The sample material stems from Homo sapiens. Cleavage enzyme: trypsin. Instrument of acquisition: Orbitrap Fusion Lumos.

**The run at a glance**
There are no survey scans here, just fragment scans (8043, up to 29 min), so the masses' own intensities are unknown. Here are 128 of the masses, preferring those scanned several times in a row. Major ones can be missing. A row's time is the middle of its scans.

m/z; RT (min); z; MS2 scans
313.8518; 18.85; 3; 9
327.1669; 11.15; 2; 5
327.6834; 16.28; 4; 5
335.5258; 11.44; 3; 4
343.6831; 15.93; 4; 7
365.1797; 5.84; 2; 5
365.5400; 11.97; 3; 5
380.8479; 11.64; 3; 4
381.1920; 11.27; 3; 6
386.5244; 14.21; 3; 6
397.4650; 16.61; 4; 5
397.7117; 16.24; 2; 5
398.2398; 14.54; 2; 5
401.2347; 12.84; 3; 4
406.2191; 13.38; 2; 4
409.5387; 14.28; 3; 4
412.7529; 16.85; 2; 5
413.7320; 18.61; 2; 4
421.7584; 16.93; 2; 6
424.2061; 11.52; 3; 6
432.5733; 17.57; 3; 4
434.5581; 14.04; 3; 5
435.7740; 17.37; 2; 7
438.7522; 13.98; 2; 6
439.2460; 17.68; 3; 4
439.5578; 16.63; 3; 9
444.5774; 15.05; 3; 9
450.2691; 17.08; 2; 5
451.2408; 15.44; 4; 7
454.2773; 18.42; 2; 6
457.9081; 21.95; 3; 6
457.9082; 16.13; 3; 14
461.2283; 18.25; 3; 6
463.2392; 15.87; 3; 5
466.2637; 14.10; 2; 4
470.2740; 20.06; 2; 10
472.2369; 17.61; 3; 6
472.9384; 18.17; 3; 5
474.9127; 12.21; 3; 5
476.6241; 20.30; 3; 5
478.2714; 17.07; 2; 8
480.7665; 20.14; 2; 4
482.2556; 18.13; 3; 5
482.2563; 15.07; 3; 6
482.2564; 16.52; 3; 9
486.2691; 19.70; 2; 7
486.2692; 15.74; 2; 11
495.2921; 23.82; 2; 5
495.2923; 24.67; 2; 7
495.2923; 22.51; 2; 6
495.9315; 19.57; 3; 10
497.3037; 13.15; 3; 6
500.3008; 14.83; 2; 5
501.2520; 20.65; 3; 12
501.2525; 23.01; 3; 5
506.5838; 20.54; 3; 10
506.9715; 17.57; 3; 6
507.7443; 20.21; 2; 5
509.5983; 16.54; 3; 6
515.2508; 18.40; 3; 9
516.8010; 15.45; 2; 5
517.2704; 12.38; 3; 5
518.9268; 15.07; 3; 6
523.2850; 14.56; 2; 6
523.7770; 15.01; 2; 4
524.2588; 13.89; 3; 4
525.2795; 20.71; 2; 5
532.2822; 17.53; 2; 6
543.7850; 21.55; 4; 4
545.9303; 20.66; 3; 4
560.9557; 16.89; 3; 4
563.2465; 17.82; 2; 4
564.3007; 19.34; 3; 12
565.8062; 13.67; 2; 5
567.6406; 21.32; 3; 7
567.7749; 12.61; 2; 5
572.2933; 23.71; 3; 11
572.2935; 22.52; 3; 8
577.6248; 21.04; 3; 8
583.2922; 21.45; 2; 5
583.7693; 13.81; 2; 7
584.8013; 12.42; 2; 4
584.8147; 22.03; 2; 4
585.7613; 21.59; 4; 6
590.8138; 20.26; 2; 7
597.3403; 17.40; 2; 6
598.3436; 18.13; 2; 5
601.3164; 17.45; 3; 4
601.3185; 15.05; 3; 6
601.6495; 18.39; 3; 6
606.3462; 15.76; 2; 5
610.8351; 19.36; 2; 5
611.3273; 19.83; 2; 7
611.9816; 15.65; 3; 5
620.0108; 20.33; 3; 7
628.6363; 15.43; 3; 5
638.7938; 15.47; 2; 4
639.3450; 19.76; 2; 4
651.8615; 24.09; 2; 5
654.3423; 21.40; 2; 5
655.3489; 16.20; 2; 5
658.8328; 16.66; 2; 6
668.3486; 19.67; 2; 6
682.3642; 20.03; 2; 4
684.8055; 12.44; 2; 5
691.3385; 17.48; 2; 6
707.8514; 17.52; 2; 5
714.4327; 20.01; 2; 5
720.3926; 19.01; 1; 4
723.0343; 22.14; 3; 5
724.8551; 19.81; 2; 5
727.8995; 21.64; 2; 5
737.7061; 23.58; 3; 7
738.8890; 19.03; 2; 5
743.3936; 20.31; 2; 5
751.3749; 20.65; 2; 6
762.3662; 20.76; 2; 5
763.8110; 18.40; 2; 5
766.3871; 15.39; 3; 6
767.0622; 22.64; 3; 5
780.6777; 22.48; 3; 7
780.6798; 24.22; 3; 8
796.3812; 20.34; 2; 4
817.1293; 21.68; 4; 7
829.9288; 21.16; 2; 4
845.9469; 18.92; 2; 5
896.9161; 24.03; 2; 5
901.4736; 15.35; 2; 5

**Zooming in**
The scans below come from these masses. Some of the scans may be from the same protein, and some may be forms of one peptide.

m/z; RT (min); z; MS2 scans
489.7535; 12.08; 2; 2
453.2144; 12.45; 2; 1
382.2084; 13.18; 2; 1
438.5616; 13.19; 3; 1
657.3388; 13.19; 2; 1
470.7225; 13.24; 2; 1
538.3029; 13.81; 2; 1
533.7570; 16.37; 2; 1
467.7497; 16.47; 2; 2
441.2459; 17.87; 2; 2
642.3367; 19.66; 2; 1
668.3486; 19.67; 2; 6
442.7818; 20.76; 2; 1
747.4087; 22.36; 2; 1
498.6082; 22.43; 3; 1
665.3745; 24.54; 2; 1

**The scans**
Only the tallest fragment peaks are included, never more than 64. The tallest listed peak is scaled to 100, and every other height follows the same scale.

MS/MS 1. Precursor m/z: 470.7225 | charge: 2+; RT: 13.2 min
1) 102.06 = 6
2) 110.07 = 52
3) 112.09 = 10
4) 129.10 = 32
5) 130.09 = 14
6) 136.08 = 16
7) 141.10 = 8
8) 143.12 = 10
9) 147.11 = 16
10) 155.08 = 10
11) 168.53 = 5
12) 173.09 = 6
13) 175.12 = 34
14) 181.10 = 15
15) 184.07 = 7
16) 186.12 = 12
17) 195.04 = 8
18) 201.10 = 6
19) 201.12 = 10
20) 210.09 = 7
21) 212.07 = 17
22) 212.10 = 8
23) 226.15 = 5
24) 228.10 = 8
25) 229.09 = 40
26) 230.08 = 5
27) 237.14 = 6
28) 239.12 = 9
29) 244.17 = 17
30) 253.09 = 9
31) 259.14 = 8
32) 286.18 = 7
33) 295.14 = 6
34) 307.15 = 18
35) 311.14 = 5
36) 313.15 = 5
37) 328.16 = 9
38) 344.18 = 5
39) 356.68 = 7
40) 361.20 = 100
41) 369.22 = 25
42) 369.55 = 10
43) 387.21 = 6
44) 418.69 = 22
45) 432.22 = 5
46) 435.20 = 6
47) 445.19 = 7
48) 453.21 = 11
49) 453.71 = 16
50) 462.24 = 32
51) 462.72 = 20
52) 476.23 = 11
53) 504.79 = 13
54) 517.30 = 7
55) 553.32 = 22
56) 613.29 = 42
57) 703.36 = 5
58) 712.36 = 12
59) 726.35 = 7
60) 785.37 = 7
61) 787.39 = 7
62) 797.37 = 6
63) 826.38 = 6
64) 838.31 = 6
Fragment assignments:
y(1)+ 175.12
y(2)+ 361.20
y(3)+ 476.23
y(4)+ 613.29
y(4)++ 307.15
y(5)+ 712.36
y(5)++ 356.68
b(2)+ 229.09
b(3)+ 328.16
y(2)-NH3+ 344.18
b(2)-NH3+ 212.07
b(3)-NH3+ 311.14
a(2)+ 201.10
internal VH 237.14
internal HD 253.09
imm H 110.07
imm R-NH3 112.09
Likeliest peptide: NNVHDWR
Certainty: 0.99

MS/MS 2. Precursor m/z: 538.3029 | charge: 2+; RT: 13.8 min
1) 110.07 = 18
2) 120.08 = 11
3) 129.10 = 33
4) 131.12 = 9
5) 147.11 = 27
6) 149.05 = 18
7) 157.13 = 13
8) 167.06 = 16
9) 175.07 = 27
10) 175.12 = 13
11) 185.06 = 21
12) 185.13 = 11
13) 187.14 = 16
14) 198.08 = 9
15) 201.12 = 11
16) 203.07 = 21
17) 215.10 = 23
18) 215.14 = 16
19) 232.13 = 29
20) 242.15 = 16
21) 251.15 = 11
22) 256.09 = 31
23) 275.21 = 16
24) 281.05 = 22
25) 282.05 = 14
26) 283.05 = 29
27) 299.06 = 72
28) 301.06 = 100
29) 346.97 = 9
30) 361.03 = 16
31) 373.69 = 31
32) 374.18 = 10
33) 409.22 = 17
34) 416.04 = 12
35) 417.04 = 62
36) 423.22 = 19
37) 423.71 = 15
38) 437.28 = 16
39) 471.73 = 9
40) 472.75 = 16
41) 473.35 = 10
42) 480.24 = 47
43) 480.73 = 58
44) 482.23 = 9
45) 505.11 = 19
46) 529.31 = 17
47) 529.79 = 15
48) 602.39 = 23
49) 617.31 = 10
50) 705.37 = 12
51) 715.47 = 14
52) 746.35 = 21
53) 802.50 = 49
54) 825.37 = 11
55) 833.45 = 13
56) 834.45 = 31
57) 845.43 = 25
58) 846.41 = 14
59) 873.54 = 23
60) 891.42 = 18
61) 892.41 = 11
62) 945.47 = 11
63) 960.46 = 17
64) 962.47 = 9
Fragment assignments:
y(1)+ 147.11
y(2)+ 275.21
y(4)+ 473.35
y(5)+ 602.39
y(6)+ 715.47
y(7)+ 802.50
y(8)+ 873.54
y(8)++ 437.28
b(2)+ 203.07
y(1)-H2O+ 129.10
b(2)-H2O+ 185.06
b(3)-H2O+ 256.09
a(2)+ 175.07
precursor-NH3++ 529.79
Likeliest peptide: DSASLEVVKK
Certainty: 0.99

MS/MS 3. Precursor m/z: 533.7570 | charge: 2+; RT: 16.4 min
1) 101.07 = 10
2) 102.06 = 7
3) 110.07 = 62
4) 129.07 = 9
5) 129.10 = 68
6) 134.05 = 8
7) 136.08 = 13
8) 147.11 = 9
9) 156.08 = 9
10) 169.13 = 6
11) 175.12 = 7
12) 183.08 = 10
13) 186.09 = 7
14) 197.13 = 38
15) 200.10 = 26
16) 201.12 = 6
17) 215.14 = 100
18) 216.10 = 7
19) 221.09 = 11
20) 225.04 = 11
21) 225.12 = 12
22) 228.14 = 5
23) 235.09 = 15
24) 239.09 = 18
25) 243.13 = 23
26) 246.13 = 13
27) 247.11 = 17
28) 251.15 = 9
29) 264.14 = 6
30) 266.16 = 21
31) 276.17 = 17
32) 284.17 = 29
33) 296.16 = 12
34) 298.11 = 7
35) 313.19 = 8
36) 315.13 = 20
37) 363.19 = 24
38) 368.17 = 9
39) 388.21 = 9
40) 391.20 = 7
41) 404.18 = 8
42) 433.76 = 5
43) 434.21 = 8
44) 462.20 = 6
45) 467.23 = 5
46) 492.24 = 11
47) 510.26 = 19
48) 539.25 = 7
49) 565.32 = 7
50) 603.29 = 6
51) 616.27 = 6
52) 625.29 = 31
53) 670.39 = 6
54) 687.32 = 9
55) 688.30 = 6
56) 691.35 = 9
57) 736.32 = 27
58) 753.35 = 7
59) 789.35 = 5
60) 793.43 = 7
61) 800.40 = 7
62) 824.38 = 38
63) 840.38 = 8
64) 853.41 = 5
Fragment assignments:
y(1)+ 134.05
y(2)+ 235.09
y(3)+ 363.19
y(4)+ 510.26
y(5)+ 625.29
y(6)+ 753.35
y(7)+ 824.38
b(2)+ 243.13
y(4)-H2O+ 492.24
y(6)-NH3+ 736.32
y(6)-H2O++ 368.17
y(7)-NH3++ 404.18
b(2)-H2O+ 225.12
b(3)-H2O+ 296.16
b(5)-H2O+ 539.25
a(1)+ 102.06
a(2)+ 215.14
internal IAQ 313.19
internal AQD 315.13
internal DFK 391.20
internal AQDF 462.20
imm Q 101.07
Likeliest peptide: EIAQDFKTD
Certainty: 0.99

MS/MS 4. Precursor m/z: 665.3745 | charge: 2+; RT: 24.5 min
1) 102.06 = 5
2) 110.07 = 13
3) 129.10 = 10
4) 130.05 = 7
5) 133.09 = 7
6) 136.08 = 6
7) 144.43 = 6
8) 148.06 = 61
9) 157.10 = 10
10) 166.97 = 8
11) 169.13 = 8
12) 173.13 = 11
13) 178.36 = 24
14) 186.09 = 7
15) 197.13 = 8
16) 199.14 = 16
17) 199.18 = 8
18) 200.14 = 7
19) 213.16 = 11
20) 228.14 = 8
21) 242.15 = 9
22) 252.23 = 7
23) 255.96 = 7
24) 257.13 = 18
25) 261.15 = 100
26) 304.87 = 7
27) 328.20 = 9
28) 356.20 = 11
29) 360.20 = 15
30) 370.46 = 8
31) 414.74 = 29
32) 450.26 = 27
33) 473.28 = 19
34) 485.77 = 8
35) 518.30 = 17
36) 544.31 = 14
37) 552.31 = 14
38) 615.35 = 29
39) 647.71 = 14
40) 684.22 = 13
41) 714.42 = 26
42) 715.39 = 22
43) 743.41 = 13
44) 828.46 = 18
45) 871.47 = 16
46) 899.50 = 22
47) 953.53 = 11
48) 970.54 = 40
Fragment assignments:
y(1)+ 148.06
y(2)+ 261.15
b(2)+ 157.10
b(3)+ 228.14
b(5)+ 356.20
b(7)+ 552.31
b(8)+ 715.39
b(9)+ 828.46
b(10)+ 899.50
b(11)+ 970.54
y(1)-H2O+ 130.05
a(2)+ 129.10
a(3)+ 200.14
a(5)+ 328.20
internal PV-CO 169.13
internal GAG 186.09
internal PV 197.13
internal VL 213.16
internal AAV 242.15
internal GAGA 257.13
internal PVY 360.20
internal PVYL 473.28
internal PVYLA 544.31
internal PVYLAA 615.35
imm E 102.06
imm Y 136.08
Likeliest peptide: VGAGAPVYLAAVLE
Certainty: 0.99

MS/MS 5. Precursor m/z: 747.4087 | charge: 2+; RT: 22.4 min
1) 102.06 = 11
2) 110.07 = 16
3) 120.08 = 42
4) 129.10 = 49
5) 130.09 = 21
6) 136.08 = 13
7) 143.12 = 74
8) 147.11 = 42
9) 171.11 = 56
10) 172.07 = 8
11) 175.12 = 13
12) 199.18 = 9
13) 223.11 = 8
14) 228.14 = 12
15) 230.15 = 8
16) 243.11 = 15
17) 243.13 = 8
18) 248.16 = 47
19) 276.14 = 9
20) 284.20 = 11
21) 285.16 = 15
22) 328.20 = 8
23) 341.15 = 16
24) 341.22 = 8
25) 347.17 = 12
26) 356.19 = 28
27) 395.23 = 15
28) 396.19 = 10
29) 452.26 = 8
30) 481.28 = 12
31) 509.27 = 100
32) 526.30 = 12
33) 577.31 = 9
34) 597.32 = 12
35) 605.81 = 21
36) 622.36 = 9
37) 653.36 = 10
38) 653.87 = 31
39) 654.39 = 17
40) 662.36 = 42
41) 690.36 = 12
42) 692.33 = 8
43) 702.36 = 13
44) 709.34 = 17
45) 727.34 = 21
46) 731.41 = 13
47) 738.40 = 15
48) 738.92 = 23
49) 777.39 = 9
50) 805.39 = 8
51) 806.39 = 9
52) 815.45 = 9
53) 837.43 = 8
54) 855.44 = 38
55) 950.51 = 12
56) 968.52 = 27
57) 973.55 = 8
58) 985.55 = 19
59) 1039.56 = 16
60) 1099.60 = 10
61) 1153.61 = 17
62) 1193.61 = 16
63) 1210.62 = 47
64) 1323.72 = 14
Fragment assignments:
y(1)+ 147.11
y(2)+ 248.16
y(3)+ 395.23
y(4)+ 509.27
y(5)+ 727.34
y(6)+ 855.44
y(7)+ 968.52
y(8)+ 1039.56
y(9)+ 1153.61
y(9)++ 577.31
y(10)+ 1210.62
y(10)++ 605.81
y(11)+ 1323.72
y(11)++ 662.36
b(2)+ 171.11
b(3)+ 284.20
b(4)+ 341.22
b(6)+ 526.30
b(9)+ 985.55
b(10)+ 1099.60
y(1)-H2O+ 129.10
y(1)-NH3+ 130.09
y(2)-H2O+ 230.15
y(5)-H2O+ 709.34
y(6)-H2O+ 837.43
y(7)-H2O+ 950.51
y(10)-NH3+ 1193.61
y(11)-H2O++ 653.36
b(7)-NH3+ 622.36
a(2)+ 143.12
precursor-H2O++ 738.40
internal GN 172.07
internal GNA 243.11
internal LGN 285.16
internal KW(+31.99) 347.17
internal LGNA 356.19
imm F 120.08
Likeliest peptide: GILGNAIKW(+31.99)NFTK
Certainty: 0.90

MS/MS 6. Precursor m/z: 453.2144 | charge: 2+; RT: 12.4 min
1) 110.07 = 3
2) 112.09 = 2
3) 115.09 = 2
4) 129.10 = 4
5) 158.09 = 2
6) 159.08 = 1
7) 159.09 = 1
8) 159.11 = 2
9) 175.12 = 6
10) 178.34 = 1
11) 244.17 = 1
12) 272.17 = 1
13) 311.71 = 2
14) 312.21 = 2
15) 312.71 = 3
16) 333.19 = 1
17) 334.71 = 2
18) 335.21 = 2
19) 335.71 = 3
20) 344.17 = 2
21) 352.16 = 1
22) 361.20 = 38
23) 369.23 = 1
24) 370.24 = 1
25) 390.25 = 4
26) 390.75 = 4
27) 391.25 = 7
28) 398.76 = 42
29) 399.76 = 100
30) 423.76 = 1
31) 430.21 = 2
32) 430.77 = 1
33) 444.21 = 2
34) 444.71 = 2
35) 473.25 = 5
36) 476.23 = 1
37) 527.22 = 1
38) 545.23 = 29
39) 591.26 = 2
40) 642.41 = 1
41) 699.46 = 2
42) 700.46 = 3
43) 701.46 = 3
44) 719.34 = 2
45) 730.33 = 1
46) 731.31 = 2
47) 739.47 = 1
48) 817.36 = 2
Fragment assignments:
y(1)+ 175.12
y(2)+ 361.20
y(3)+ 476.23
y(4)+ 591.26
b(2)+ 159.08
b(4)+ 430.21
b(5)+ 545.23
b(6)+ 731.31
y(1)-NH3+ 158.09
y(2)-NH3+ 344.17
y(5)-NH3+ 730.33
y(6)-NH3+ 817.36
b(5)-H2O+ 527.22
precursor-H2O++ 444.21
imm R-NH3 112.09
imm W 159.09
precursor-H2O++ iso1 444.71
Likeliest peptide: ASRDDWR
Certainty: 0.99

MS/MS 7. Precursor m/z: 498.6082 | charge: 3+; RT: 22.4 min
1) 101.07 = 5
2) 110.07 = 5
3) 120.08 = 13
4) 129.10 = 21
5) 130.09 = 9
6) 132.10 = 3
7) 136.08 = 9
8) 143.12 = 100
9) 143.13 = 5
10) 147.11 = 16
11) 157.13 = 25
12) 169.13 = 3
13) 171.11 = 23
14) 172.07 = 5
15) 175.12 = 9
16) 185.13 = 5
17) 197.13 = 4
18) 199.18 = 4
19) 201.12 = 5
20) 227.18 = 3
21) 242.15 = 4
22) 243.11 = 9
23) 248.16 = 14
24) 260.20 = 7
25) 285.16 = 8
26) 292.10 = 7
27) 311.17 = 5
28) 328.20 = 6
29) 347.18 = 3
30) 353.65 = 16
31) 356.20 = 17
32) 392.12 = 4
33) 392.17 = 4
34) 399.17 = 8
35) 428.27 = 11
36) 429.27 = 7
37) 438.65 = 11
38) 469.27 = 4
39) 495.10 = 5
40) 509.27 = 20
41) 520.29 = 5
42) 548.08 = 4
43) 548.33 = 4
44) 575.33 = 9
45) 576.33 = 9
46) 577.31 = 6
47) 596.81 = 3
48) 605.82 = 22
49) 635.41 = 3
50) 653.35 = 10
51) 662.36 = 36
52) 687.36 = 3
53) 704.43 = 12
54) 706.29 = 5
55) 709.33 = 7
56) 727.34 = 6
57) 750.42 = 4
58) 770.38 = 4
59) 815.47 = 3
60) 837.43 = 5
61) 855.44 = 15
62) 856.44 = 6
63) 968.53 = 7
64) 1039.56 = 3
The same neutral mass as scan 5, at another charge and at about the same time. The peaks in common include scan 5's y(4)+, y(5)+, y(6)+, y(7)+, y(8)+, y(9)++, y(10)++ and y(11)++.
Fragment assignments:
y(1)+ 147.11
y(2)+ 248.16
y(4)+ 509.27
y(5)+ 727.34
y(6)+ 855.44
y(7)+ 968.53
y(8)+ 1039.56
y(8)++ 520.29
y(9)++ 577.31
y(10)++ 605.82
y(11)++ 662.36
b(2)+ 171.11
y(1)-H2O+ 129.10
y(1)-NH3+ 130.09
y(5)-H2O+ 709.33
y(6)-H2O+ 837.43
y(10)-H2O++ 596.81
y(11)-H2O++ 653.35
a(2)+ 143.12
internal AI-CO 157.13
internal GN 172.07
internal AI 185.13
internal IL-CO 199.18
internal IL 227.18
internal GNA 243.11
internal LGN 285.16
internal LGNA 356.20
imm F 120.08
Likeliest peptide: GILGNAIKW(+31.99)NFTK
Certainty: 0.90

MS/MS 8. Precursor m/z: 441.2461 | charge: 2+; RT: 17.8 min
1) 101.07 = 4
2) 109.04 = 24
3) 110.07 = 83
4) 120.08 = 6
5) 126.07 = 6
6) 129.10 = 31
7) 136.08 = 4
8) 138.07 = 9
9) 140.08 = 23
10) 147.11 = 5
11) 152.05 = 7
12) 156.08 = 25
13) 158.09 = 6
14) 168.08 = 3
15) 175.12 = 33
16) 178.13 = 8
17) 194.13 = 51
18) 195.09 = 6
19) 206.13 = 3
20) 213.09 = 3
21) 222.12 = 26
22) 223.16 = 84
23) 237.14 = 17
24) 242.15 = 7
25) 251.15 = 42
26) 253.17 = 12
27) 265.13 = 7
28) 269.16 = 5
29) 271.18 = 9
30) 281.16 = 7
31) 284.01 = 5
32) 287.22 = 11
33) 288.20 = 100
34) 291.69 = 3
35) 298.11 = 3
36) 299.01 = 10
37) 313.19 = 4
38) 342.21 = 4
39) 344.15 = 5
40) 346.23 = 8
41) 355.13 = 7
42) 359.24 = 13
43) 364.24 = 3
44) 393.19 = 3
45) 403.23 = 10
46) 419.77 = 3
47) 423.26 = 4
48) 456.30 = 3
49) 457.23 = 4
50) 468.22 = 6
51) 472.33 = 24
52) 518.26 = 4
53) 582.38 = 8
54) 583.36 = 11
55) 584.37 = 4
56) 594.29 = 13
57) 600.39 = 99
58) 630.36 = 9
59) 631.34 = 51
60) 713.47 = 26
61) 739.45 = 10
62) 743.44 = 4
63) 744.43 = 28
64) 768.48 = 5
Fragment assignments:
y(1)+ 175.12
y(2)+ 288.20
y(3)+ 403.23
y(4)+ 518.26
y(5)+ 631.34
y(6)+ 744.43
b(2)+ 251.15
b(3)+ 364.24
b(5)+ 594.29
y(1)-NH3+ 158.09
y(2)-NH3+ 271.18
b(3)-H2O+ 346.23
a(2)+ 223.16
internal LDD 344.15
internal ILDD 457.23
imm H 110.07
Likeliest peptide: HILDDIR
Certainty: 0.99

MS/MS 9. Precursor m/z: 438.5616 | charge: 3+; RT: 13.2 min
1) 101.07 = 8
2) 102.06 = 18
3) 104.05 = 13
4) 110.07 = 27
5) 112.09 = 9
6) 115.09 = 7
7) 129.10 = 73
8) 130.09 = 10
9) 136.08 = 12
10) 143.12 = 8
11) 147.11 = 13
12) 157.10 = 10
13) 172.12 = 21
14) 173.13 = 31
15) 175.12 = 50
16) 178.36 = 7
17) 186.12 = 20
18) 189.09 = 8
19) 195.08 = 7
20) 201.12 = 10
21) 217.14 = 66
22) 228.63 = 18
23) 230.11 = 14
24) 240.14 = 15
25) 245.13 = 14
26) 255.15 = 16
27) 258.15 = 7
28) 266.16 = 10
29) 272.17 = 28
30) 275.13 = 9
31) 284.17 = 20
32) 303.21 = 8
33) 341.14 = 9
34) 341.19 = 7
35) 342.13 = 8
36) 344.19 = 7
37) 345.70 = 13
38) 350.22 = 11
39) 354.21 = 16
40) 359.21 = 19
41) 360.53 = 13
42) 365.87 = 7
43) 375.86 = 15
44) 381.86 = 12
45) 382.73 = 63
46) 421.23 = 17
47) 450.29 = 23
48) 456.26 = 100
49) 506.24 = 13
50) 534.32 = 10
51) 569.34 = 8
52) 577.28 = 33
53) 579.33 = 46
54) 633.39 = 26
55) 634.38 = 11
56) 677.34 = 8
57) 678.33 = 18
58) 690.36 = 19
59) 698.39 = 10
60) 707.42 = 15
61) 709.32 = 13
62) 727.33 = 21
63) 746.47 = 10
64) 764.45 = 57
Fragment assignments:
y(1)+ 175.12
y(2)+ 272.17
y(3)+ 359.21
y(4)+ 456.26
y(4)++ 228.63
y(5)+ 569.34
y(6)+ 698.39
y(2)-NH3+ 255.15
y(3)-H2O+ 341.19
b(3)-H2O+ 342.13
b(6)-H2O+ 727.33
a(1)+ 102.06
imm Q 101.07
imm R-NH3 112.09
Likeliest peptide: EETQKELPSPR
Certainty: 0.99

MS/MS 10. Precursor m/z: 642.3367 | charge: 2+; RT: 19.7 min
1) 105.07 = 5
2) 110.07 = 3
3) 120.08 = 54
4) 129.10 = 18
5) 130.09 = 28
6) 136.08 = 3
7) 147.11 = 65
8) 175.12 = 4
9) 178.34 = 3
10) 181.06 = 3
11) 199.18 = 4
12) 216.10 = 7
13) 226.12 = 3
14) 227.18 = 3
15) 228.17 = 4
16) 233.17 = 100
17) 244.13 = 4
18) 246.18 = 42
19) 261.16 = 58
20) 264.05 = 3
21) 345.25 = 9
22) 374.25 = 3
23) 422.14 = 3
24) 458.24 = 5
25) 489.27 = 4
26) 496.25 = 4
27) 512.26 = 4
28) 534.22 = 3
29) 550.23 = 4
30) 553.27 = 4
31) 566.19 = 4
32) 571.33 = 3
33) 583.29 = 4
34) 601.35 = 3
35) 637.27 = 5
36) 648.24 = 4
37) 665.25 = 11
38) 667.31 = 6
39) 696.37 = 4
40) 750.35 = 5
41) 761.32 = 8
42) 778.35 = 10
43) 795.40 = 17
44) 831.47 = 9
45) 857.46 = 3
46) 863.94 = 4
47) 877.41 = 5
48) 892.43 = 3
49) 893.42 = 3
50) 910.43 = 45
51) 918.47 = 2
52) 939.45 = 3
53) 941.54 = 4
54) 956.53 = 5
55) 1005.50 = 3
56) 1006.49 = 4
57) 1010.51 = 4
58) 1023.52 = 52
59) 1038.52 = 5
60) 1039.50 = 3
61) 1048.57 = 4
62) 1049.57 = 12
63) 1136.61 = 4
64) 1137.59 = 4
Fragment assignments:
y(1)+ 147.11
y(2)+ 246.18
y(3)+ 345.25
y(4)+ 496.25
y(5)+ 553.27
y(6)+ 667.31
y(7)+ 795.40
y(8)+ 910.43
y(9)+ 1023.52
y(9)++ 512.26
y(10)+ 1136.61
b(2)+ 261.16
b(3)+ 374.25
b(4)+ 489.27
y(1)-H2O+ 129.10
y(1)-NH3+ 130.09
y(2)-H2O+ 228.17
y(8)-H2O+ 892.43
y(8)-NH3+ 893.42
y(9)-H2O+ 1005.50
y(9)-NH3+ 1006.49
a(2)+ 233.17
internal LI-CO 199.18
internal LI 227.18
internal DK 244.13
internal NGC(+47.98)V 422.14
imm F 120.08
Likeliest peptide: FLIDKNGC(+47.98)VVK
Certainty: 0.90

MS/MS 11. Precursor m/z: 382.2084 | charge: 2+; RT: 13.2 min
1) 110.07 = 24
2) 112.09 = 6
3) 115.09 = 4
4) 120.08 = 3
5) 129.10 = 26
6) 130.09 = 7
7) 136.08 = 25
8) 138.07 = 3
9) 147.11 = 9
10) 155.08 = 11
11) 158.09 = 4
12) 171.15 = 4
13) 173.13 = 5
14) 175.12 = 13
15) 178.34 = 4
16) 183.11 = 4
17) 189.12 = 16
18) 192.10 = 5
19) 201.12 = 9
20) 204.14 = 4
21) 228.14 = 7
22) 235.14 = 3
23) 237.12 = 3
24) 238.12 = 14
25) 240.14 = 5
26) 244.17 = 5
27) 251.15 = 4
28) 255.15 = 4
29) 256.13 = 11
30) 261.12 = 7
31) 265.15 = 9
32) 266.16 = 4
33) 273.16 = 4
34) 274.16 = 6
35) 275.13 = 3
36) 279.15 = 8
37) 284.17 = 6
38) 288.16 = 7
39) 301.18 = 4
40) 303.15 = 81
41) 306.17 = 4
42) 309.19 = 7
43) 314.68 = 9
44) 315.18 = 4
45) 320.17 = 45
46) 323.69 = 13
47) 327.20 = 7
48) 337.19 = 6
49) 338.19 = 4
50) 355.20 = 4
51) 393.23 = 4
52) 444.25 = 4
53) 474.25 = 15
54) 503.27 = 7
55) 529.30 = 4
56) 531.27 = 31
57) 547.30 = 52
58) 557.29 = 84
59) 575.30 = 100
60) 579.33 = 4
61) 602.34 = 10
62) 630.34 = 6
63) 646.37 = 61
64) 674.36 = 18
Fragment assignments:
y(2)+ 189.12
y(5)+ 444.25
b(2)+ 320.17
b(4)+ 474.25
b(5)+ 575.30
b(5)++ 288.16
b(6)+ 674.36
b(2)-NH3+ 303.15
b(5)-H2O+ 557.29
b(5)-H2O++ 279.15
a(5)+ 547.30
a(6)+ 646.37
internal PG 155.08
internal TV-CO 173.13
internal TV-H2O 183.11
internal TV 201.12
internal PGT-H2O 238.12
internal PGT 256.13
internal PGTV 355.20
imm R-NH3 112.09
imm Y 136.08
Likeliest peptide: YRPGTVA
Certainty: 0.70

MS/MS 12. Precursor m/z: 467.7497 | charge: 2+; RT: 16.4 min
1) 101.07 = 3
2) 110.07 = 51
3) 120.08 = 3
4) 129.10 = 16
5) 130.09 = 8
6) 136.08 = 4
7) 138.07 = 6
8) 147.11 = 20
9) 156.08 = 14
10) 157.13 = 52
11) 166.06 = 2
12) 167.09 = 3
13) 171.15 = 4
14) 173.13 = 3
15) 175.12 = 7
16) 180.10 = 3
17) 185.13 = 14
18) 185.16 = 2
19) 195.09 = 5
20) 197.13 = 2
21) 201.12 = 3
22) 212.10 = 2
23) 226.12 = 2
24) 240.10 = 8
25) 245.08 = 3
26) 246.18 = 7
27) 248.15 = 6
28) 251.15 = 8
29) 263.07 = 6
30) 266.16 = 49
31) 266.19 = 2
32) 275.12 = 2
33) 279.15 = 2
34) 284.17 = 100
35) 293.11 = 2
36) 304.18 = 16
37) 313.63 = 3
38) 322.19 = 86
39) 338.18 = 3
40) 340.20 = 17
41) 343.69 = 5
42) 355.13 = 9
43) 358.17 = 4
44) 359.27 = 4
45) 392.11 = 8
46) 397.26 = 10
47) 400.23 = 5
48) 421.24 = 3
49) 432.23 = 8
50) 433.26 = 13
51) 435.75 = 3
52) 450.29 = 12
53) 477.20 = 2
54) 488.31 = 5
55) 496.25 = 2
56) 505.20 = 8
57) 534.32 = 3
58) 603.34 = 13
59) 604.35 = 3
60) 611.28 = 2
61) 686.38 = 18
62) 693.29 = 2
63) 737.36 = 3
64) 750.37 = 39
Fragment assignments:
y(1)+ 147.11
y(2)+ 246.18
y(3)+ 359.27
y(4)+ 488.31
y(5)+ 603.34
y(6)+ 750.37
y(7)++ 432.23
b(2)+ 185.13
y(1)-H2O+ 129.10
y(1)-NH3+ 130.09
y(6)-CH4SO+ 686.38
y(7)-CH4SO++ 400.23
a(2)+ 157.13
precursor-CH4SO++ 435.75
internal M(+15.99)DE 392.11
internal LM(+15.99)DE 505.20
Likeliest peptide: ALM(+15.99)DEIVK
Certainty: 0.99

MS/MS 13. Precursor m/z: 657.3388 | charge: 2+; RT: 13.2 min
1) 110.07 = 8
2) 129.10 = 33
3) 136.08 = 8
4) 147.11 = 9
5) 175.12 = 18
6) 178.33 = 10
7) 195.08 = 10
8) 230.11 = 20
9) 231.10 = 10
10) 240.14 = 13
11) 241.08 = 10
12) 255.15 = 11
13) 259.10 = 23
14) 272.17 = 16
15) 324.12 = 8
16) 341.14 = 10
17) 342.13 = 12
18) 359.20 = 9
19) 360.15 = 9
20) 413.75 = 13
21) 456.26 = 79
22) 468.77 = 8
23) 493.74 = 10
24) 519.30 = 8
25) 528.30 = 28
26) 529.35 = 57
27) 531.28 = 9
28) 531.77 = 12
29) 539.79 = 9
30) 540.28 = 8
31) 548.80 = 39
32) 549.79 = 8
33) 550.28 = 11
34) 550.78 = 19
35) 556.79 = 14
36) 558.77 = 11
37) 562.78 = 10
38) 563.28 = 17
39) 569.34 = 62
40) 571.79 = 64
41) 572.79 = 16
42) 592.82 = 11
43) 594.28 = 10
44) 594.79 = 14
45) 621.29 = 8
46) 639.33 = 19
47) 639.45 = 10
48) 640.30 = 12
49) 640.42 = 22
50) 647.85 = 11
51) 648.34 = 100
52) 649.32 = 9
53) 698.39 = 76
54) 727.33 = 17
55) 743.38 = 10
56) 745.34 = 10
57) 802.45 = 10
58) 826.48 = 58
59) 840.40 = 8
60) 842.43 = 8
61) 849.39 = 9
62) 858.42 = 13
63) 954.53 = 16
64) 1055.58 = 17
Same neutral mass as scan 9, in a different charge state and at about the same time. Shared peaks include scan 9's y(1)+, y(2)+, y(3)+, y(4)+, y(5)+ and y(6)+.
Fragment assignments:
y(1)+ 175.12
y(2)+ 272.17
y(3)+ 359.20
y(4)+ 456.26
y(5)+ 569.34
y(6)+ 698.39
y(7)+ 826.48
y(7)++ 413.75
y(8)+ 954.53
y(9)+ 1055.58
y(9)++ 528.30
y(10)++ 592.82
b(2)+ 259.10
b(3)+ 360.15
b(6)+ 745.34
b(7)+ 858.42
y(2)-NH3+ 255.15
y(8)-H2O++ 468.77
y(9)-H2O++ 519.30
b(2)-H2O+ 241.08
b(3)-H2O+ 342.13
b(6)-H2O+ 727.33
b(7)-H2O+ 840.40
a(2)+ 231.10
precursor-H2O++ 648.34
internal TQ 230.11
Likeliest peptide: EETQKELPSPR
Certainty: 0.99

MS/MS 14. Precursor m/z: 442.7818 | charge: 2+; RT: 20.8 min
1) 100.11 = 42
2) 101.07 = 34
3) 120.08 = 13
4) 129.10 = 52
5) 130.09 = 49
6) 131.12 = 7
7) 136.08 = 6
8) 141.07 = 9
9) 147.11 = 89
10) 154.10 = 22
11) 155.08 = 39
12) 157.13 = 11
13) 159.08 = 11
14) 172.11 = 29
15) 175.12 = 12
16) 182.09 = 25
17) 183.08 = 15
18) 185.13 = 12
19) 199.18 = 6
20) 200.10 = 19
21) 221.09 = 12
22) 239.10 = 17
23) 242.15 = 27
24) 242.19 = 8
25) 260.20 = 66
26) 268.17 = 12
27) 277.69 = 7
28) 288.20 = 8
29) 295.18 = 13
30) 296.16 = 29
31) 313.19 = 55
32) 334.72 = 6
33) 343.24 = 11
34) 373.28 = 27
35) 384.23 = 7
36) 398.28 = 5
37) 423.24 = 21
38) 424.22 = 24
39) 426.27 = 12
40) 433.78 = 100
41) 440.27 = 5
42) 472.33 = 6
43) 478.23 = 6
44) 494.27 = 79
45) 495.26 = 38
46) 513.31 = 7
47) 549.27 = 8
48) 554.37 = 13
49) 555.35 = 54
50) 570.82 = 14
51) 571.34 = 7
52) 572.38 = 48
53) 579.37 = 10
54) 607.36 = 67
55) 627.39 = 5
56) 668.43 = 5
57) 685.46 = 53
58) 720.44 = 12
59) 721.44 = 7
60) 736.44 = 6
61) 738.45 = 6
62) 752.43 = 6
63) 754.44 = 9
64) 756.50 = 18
Fragment assignments:
y(1)+ 147.11
y(2)+ 260.20
y(3)+ 373.28
y(5)+ 572.38
y(6)+ 685.46
y(6)++ 343.24
y(7)+ 756.50
b(2)+ 200.10
b(3)+ 313.19
y(1)-H2O+ 129.10
y(1)-NH3+ 130.09
y(2)-H2O+ 242.19
y(5)-NH3+ 555.35
y(6)-NH3+ 668.43
y(6)-NH3++ 334.72
b(2)-H2O+ 182.09
b(2)-NH3+ 183.08
b(3)-H2O+ 295.18
b(3)-NH3+ 296.16
b(4)-H2O+ 423.24
b(4)-NH3+ 424.22
b(5)-H2O+ 494.27
b(5)-NH3+ 495.26
b(6)-H2O+ 607.36
b(7)-H2O+ 720.44
a(1)+ 101.07
a(2)+ 172.11
precursor-H2O++ 433.78
internal AL-CO 157.13
internal AL 185.13
internal LQ 242.15
internal ALQA 384.23
internal LQAL 426.27
Likeliest peptide: QALQALLK
Certainty: 0.99

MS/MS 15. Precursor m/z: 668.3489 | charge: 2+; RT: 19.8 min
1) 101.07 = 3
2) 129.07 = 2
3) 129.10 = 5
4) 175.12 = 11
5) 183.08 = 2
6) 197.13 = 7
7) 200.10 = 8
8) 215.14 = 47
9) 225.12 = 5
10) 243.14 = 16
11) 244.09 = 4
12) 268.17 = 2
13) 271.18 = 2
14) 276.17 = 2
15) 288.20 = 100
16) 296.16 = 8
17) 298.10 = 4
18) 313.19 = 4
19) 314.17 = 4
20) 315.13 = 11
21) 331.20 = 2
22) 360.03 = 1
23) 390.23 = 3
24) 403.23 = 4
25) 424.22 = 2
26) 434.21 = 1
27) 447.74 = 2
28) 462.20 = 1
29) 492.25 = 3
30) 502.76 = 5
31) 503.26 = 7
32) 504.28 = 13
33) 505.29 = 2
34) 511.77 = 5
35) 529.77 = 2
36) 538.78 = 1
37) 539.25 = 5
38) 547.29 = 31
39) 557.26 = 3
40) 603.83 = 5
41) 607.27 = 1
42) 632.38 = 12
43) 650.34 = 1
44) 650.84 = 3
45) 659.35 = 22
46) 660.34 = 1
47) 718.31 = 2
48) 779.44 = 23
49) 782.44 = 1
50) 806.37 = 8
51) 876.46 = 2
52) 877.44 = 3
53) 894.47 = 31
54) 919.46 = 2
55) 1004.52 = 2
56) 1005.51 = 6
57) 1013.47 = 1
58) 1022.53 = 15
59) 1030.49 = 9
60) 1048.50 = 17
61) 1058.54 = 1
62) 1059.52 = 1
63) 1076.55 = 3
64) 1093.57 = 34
Compared with scan 3, this peptide measures about 269.18 Da heavier. Shared peaks include that scan's b(2)+. Shifted by that mass: that scan's y(1)+ to 403.23 (y(3)+ here), y(2)+ to 504.28 (y(4)+ here), y(3)+ to 632.38 (y(5)+ here), y(4)+ to 779.44 (y(6)+ here), y(5)+ to 894.47 (y(7)+ here).
Fragment assignments:
y(1)+ 175.12
y(2)+ 288.20
y(3)+ 403.23
y(4)+ 504.28
y(5)+ 632.38
y(6)+ 779.44
y(6)++ 390.23
y(7)+ 894.47
y(7)++ 447.74
y(8)+ 1022.53
y(8)++ 511.77
y(9)+ 1093.57
y(9)++ 547.29
y(10)++ 603.83
b(2)+ 243.14
b(3)+ 314.17
b(5)+ 557.26
b(9)+ 1048.50
y(2)-NH3+ 271.18
y(7)-H2O+ 876.46
y(7)-NH3+ 877.44
y(8)-H2O+ 1004.52
y(8)-NH3+ 1005.51
y(8)-H2O++ 502.76
y(8)-NH3++ 503.26
y(9)-NH3+ 1076.55
b(2)-H2O+ 225.12
b(3)-H2O+ 296.16
b(4)-H2O+ 424.22
b(5)-H2O+ 539.25
b(9)-H2O+ 1030.49
a(2)+ 215.14
precursor-H2O++ 659.35
internal AQ 200.10
internal QD 244.09
internal FK 276.17
internal IAQ 313.19
internal AQD 315.13
internal AQDF 462.20
internal DFKT 492.25
imm Q 101.07
Likeliest peptide: EIAQDFKTDLR
Certainty: 0.99

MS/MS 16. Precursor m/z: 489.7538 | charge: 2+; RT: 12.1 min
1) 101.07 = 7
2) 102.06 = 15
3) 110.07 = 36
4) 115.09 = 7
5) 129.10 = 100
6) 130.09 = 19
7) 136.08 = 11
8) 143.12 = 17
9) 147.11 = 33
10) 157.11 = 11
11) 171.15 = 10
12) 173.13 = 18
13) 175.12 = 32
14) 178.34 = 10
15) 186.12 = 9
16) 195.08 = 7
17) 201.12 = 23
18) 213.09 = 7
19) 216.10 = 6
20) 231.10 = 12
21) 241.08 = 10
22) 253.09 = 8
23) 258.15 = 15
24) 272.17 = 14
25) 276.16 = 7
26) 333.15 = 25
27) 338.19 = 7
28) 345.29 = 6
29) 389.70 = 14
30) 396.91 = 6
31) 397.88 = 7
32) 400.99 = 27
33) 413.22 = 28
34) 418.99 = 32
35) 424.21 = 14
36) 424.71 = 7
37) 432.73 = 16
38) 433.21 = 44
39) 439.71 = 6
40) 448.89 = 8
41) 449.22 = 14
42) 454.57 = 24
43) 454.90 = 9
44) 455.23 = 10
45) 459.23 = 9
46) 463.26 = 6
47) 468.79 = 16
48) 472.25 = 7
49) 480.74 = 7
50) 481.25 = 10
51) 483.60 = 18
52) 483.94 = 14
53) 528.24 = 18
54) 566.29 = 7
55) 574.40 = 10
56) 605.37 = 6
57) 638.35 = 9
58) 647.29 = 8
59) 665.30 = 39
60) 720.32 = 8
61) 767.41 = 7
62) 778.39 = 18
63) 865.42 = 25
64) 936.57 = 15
Fragment assignments:
y(1)+ 147.11
y(2)+ 276.16
y(3)+ 413.22
y(4)+ 528.24
y(5)+ 665.30
y(5)++ 333.15
y(6)+ 778.39
y(6)++ 389.70
y(7)+ 865.42
y(7)++ 433.21
b(2)+ 201.12
b(5)+ 566.29
y(1)-H2O+ 129.10
y(1)-NH3+ 130.09
y(2)-H2O+ 258.15
y(5)-H2O+ 647.29
y(7)-H2O++ 424.21
a(2)+ 173.13
precursor-NH3++ 481.25
internal HD 253.09
imm E 102.06
imm H 110.07
Likeliest peptide: ISIHDHEK
Certainty: 0.99

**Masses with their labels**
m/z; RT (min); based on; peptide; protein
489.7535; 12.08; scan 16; ISIHDHEK; GARIN3
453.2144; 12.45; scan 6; ASRDDWR; GPX4
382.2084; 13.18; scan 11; YRPGTVA (uncertain); H3-3A (or a close relative), if the peptide is right
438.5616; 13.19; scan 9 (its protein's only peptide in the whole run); EETQKELPSPR; REG3G (rests on one peptide)
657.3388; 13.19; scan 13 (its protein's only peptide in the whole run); EETQKELPSPR; REG3G (rests on one peptide)
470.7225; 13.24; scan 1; NNVHDWR; ACR
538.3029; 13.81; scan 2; DSASLEVVKK; CBY2
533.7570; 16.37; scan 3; EIAQDFKTD; H3-3A (or a close relative)
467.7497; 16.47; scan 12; ALM(+15.99)DEIVK; PGK2
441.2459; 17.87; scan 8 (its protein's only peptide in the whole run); HILDDIR; SPACA5 (rests on one peptide)
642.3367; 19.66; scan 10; FLIDKNGC(+47.98)VVK; GPX4
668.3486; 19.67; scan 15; EIAQDFKTDLR; H3-3A (or a close relative)
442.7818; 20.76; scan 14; QALQALLK; CBY2
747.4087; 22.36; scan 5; GILGNAIKW(+31.99)NFTK; GPX4
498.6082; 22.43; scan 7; GILGNAIKW(+31.99)NFTK; GPX4
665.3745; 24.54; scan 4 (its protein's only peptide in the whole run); VGAGAPVYLAAVLE; H2AX (or a close relative) (rests on one peptide)

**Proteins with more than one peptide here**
- Scans 2 and 14: 2 peptides of Protein chibby homolog 2 (CBY2, Q8NA61). These scans cover residues 222-231 and 364-371 of its 448 residues.
- Scans 3 and 15: 2 peptides of Histone H3.3 (H3-3A, P84243). These scans cover residues 74-84 of its 136 residues. Each could also come from a close relative. Scan 11 may belong here too.
- Scans 5, 6, 7 and 10: 3 peptides of Phospholipid hydroperoxide glutathione peroxidase GPX4 (GPX4, P36969). These scans cover residues 30-36 and 155-178 of its 197 residues.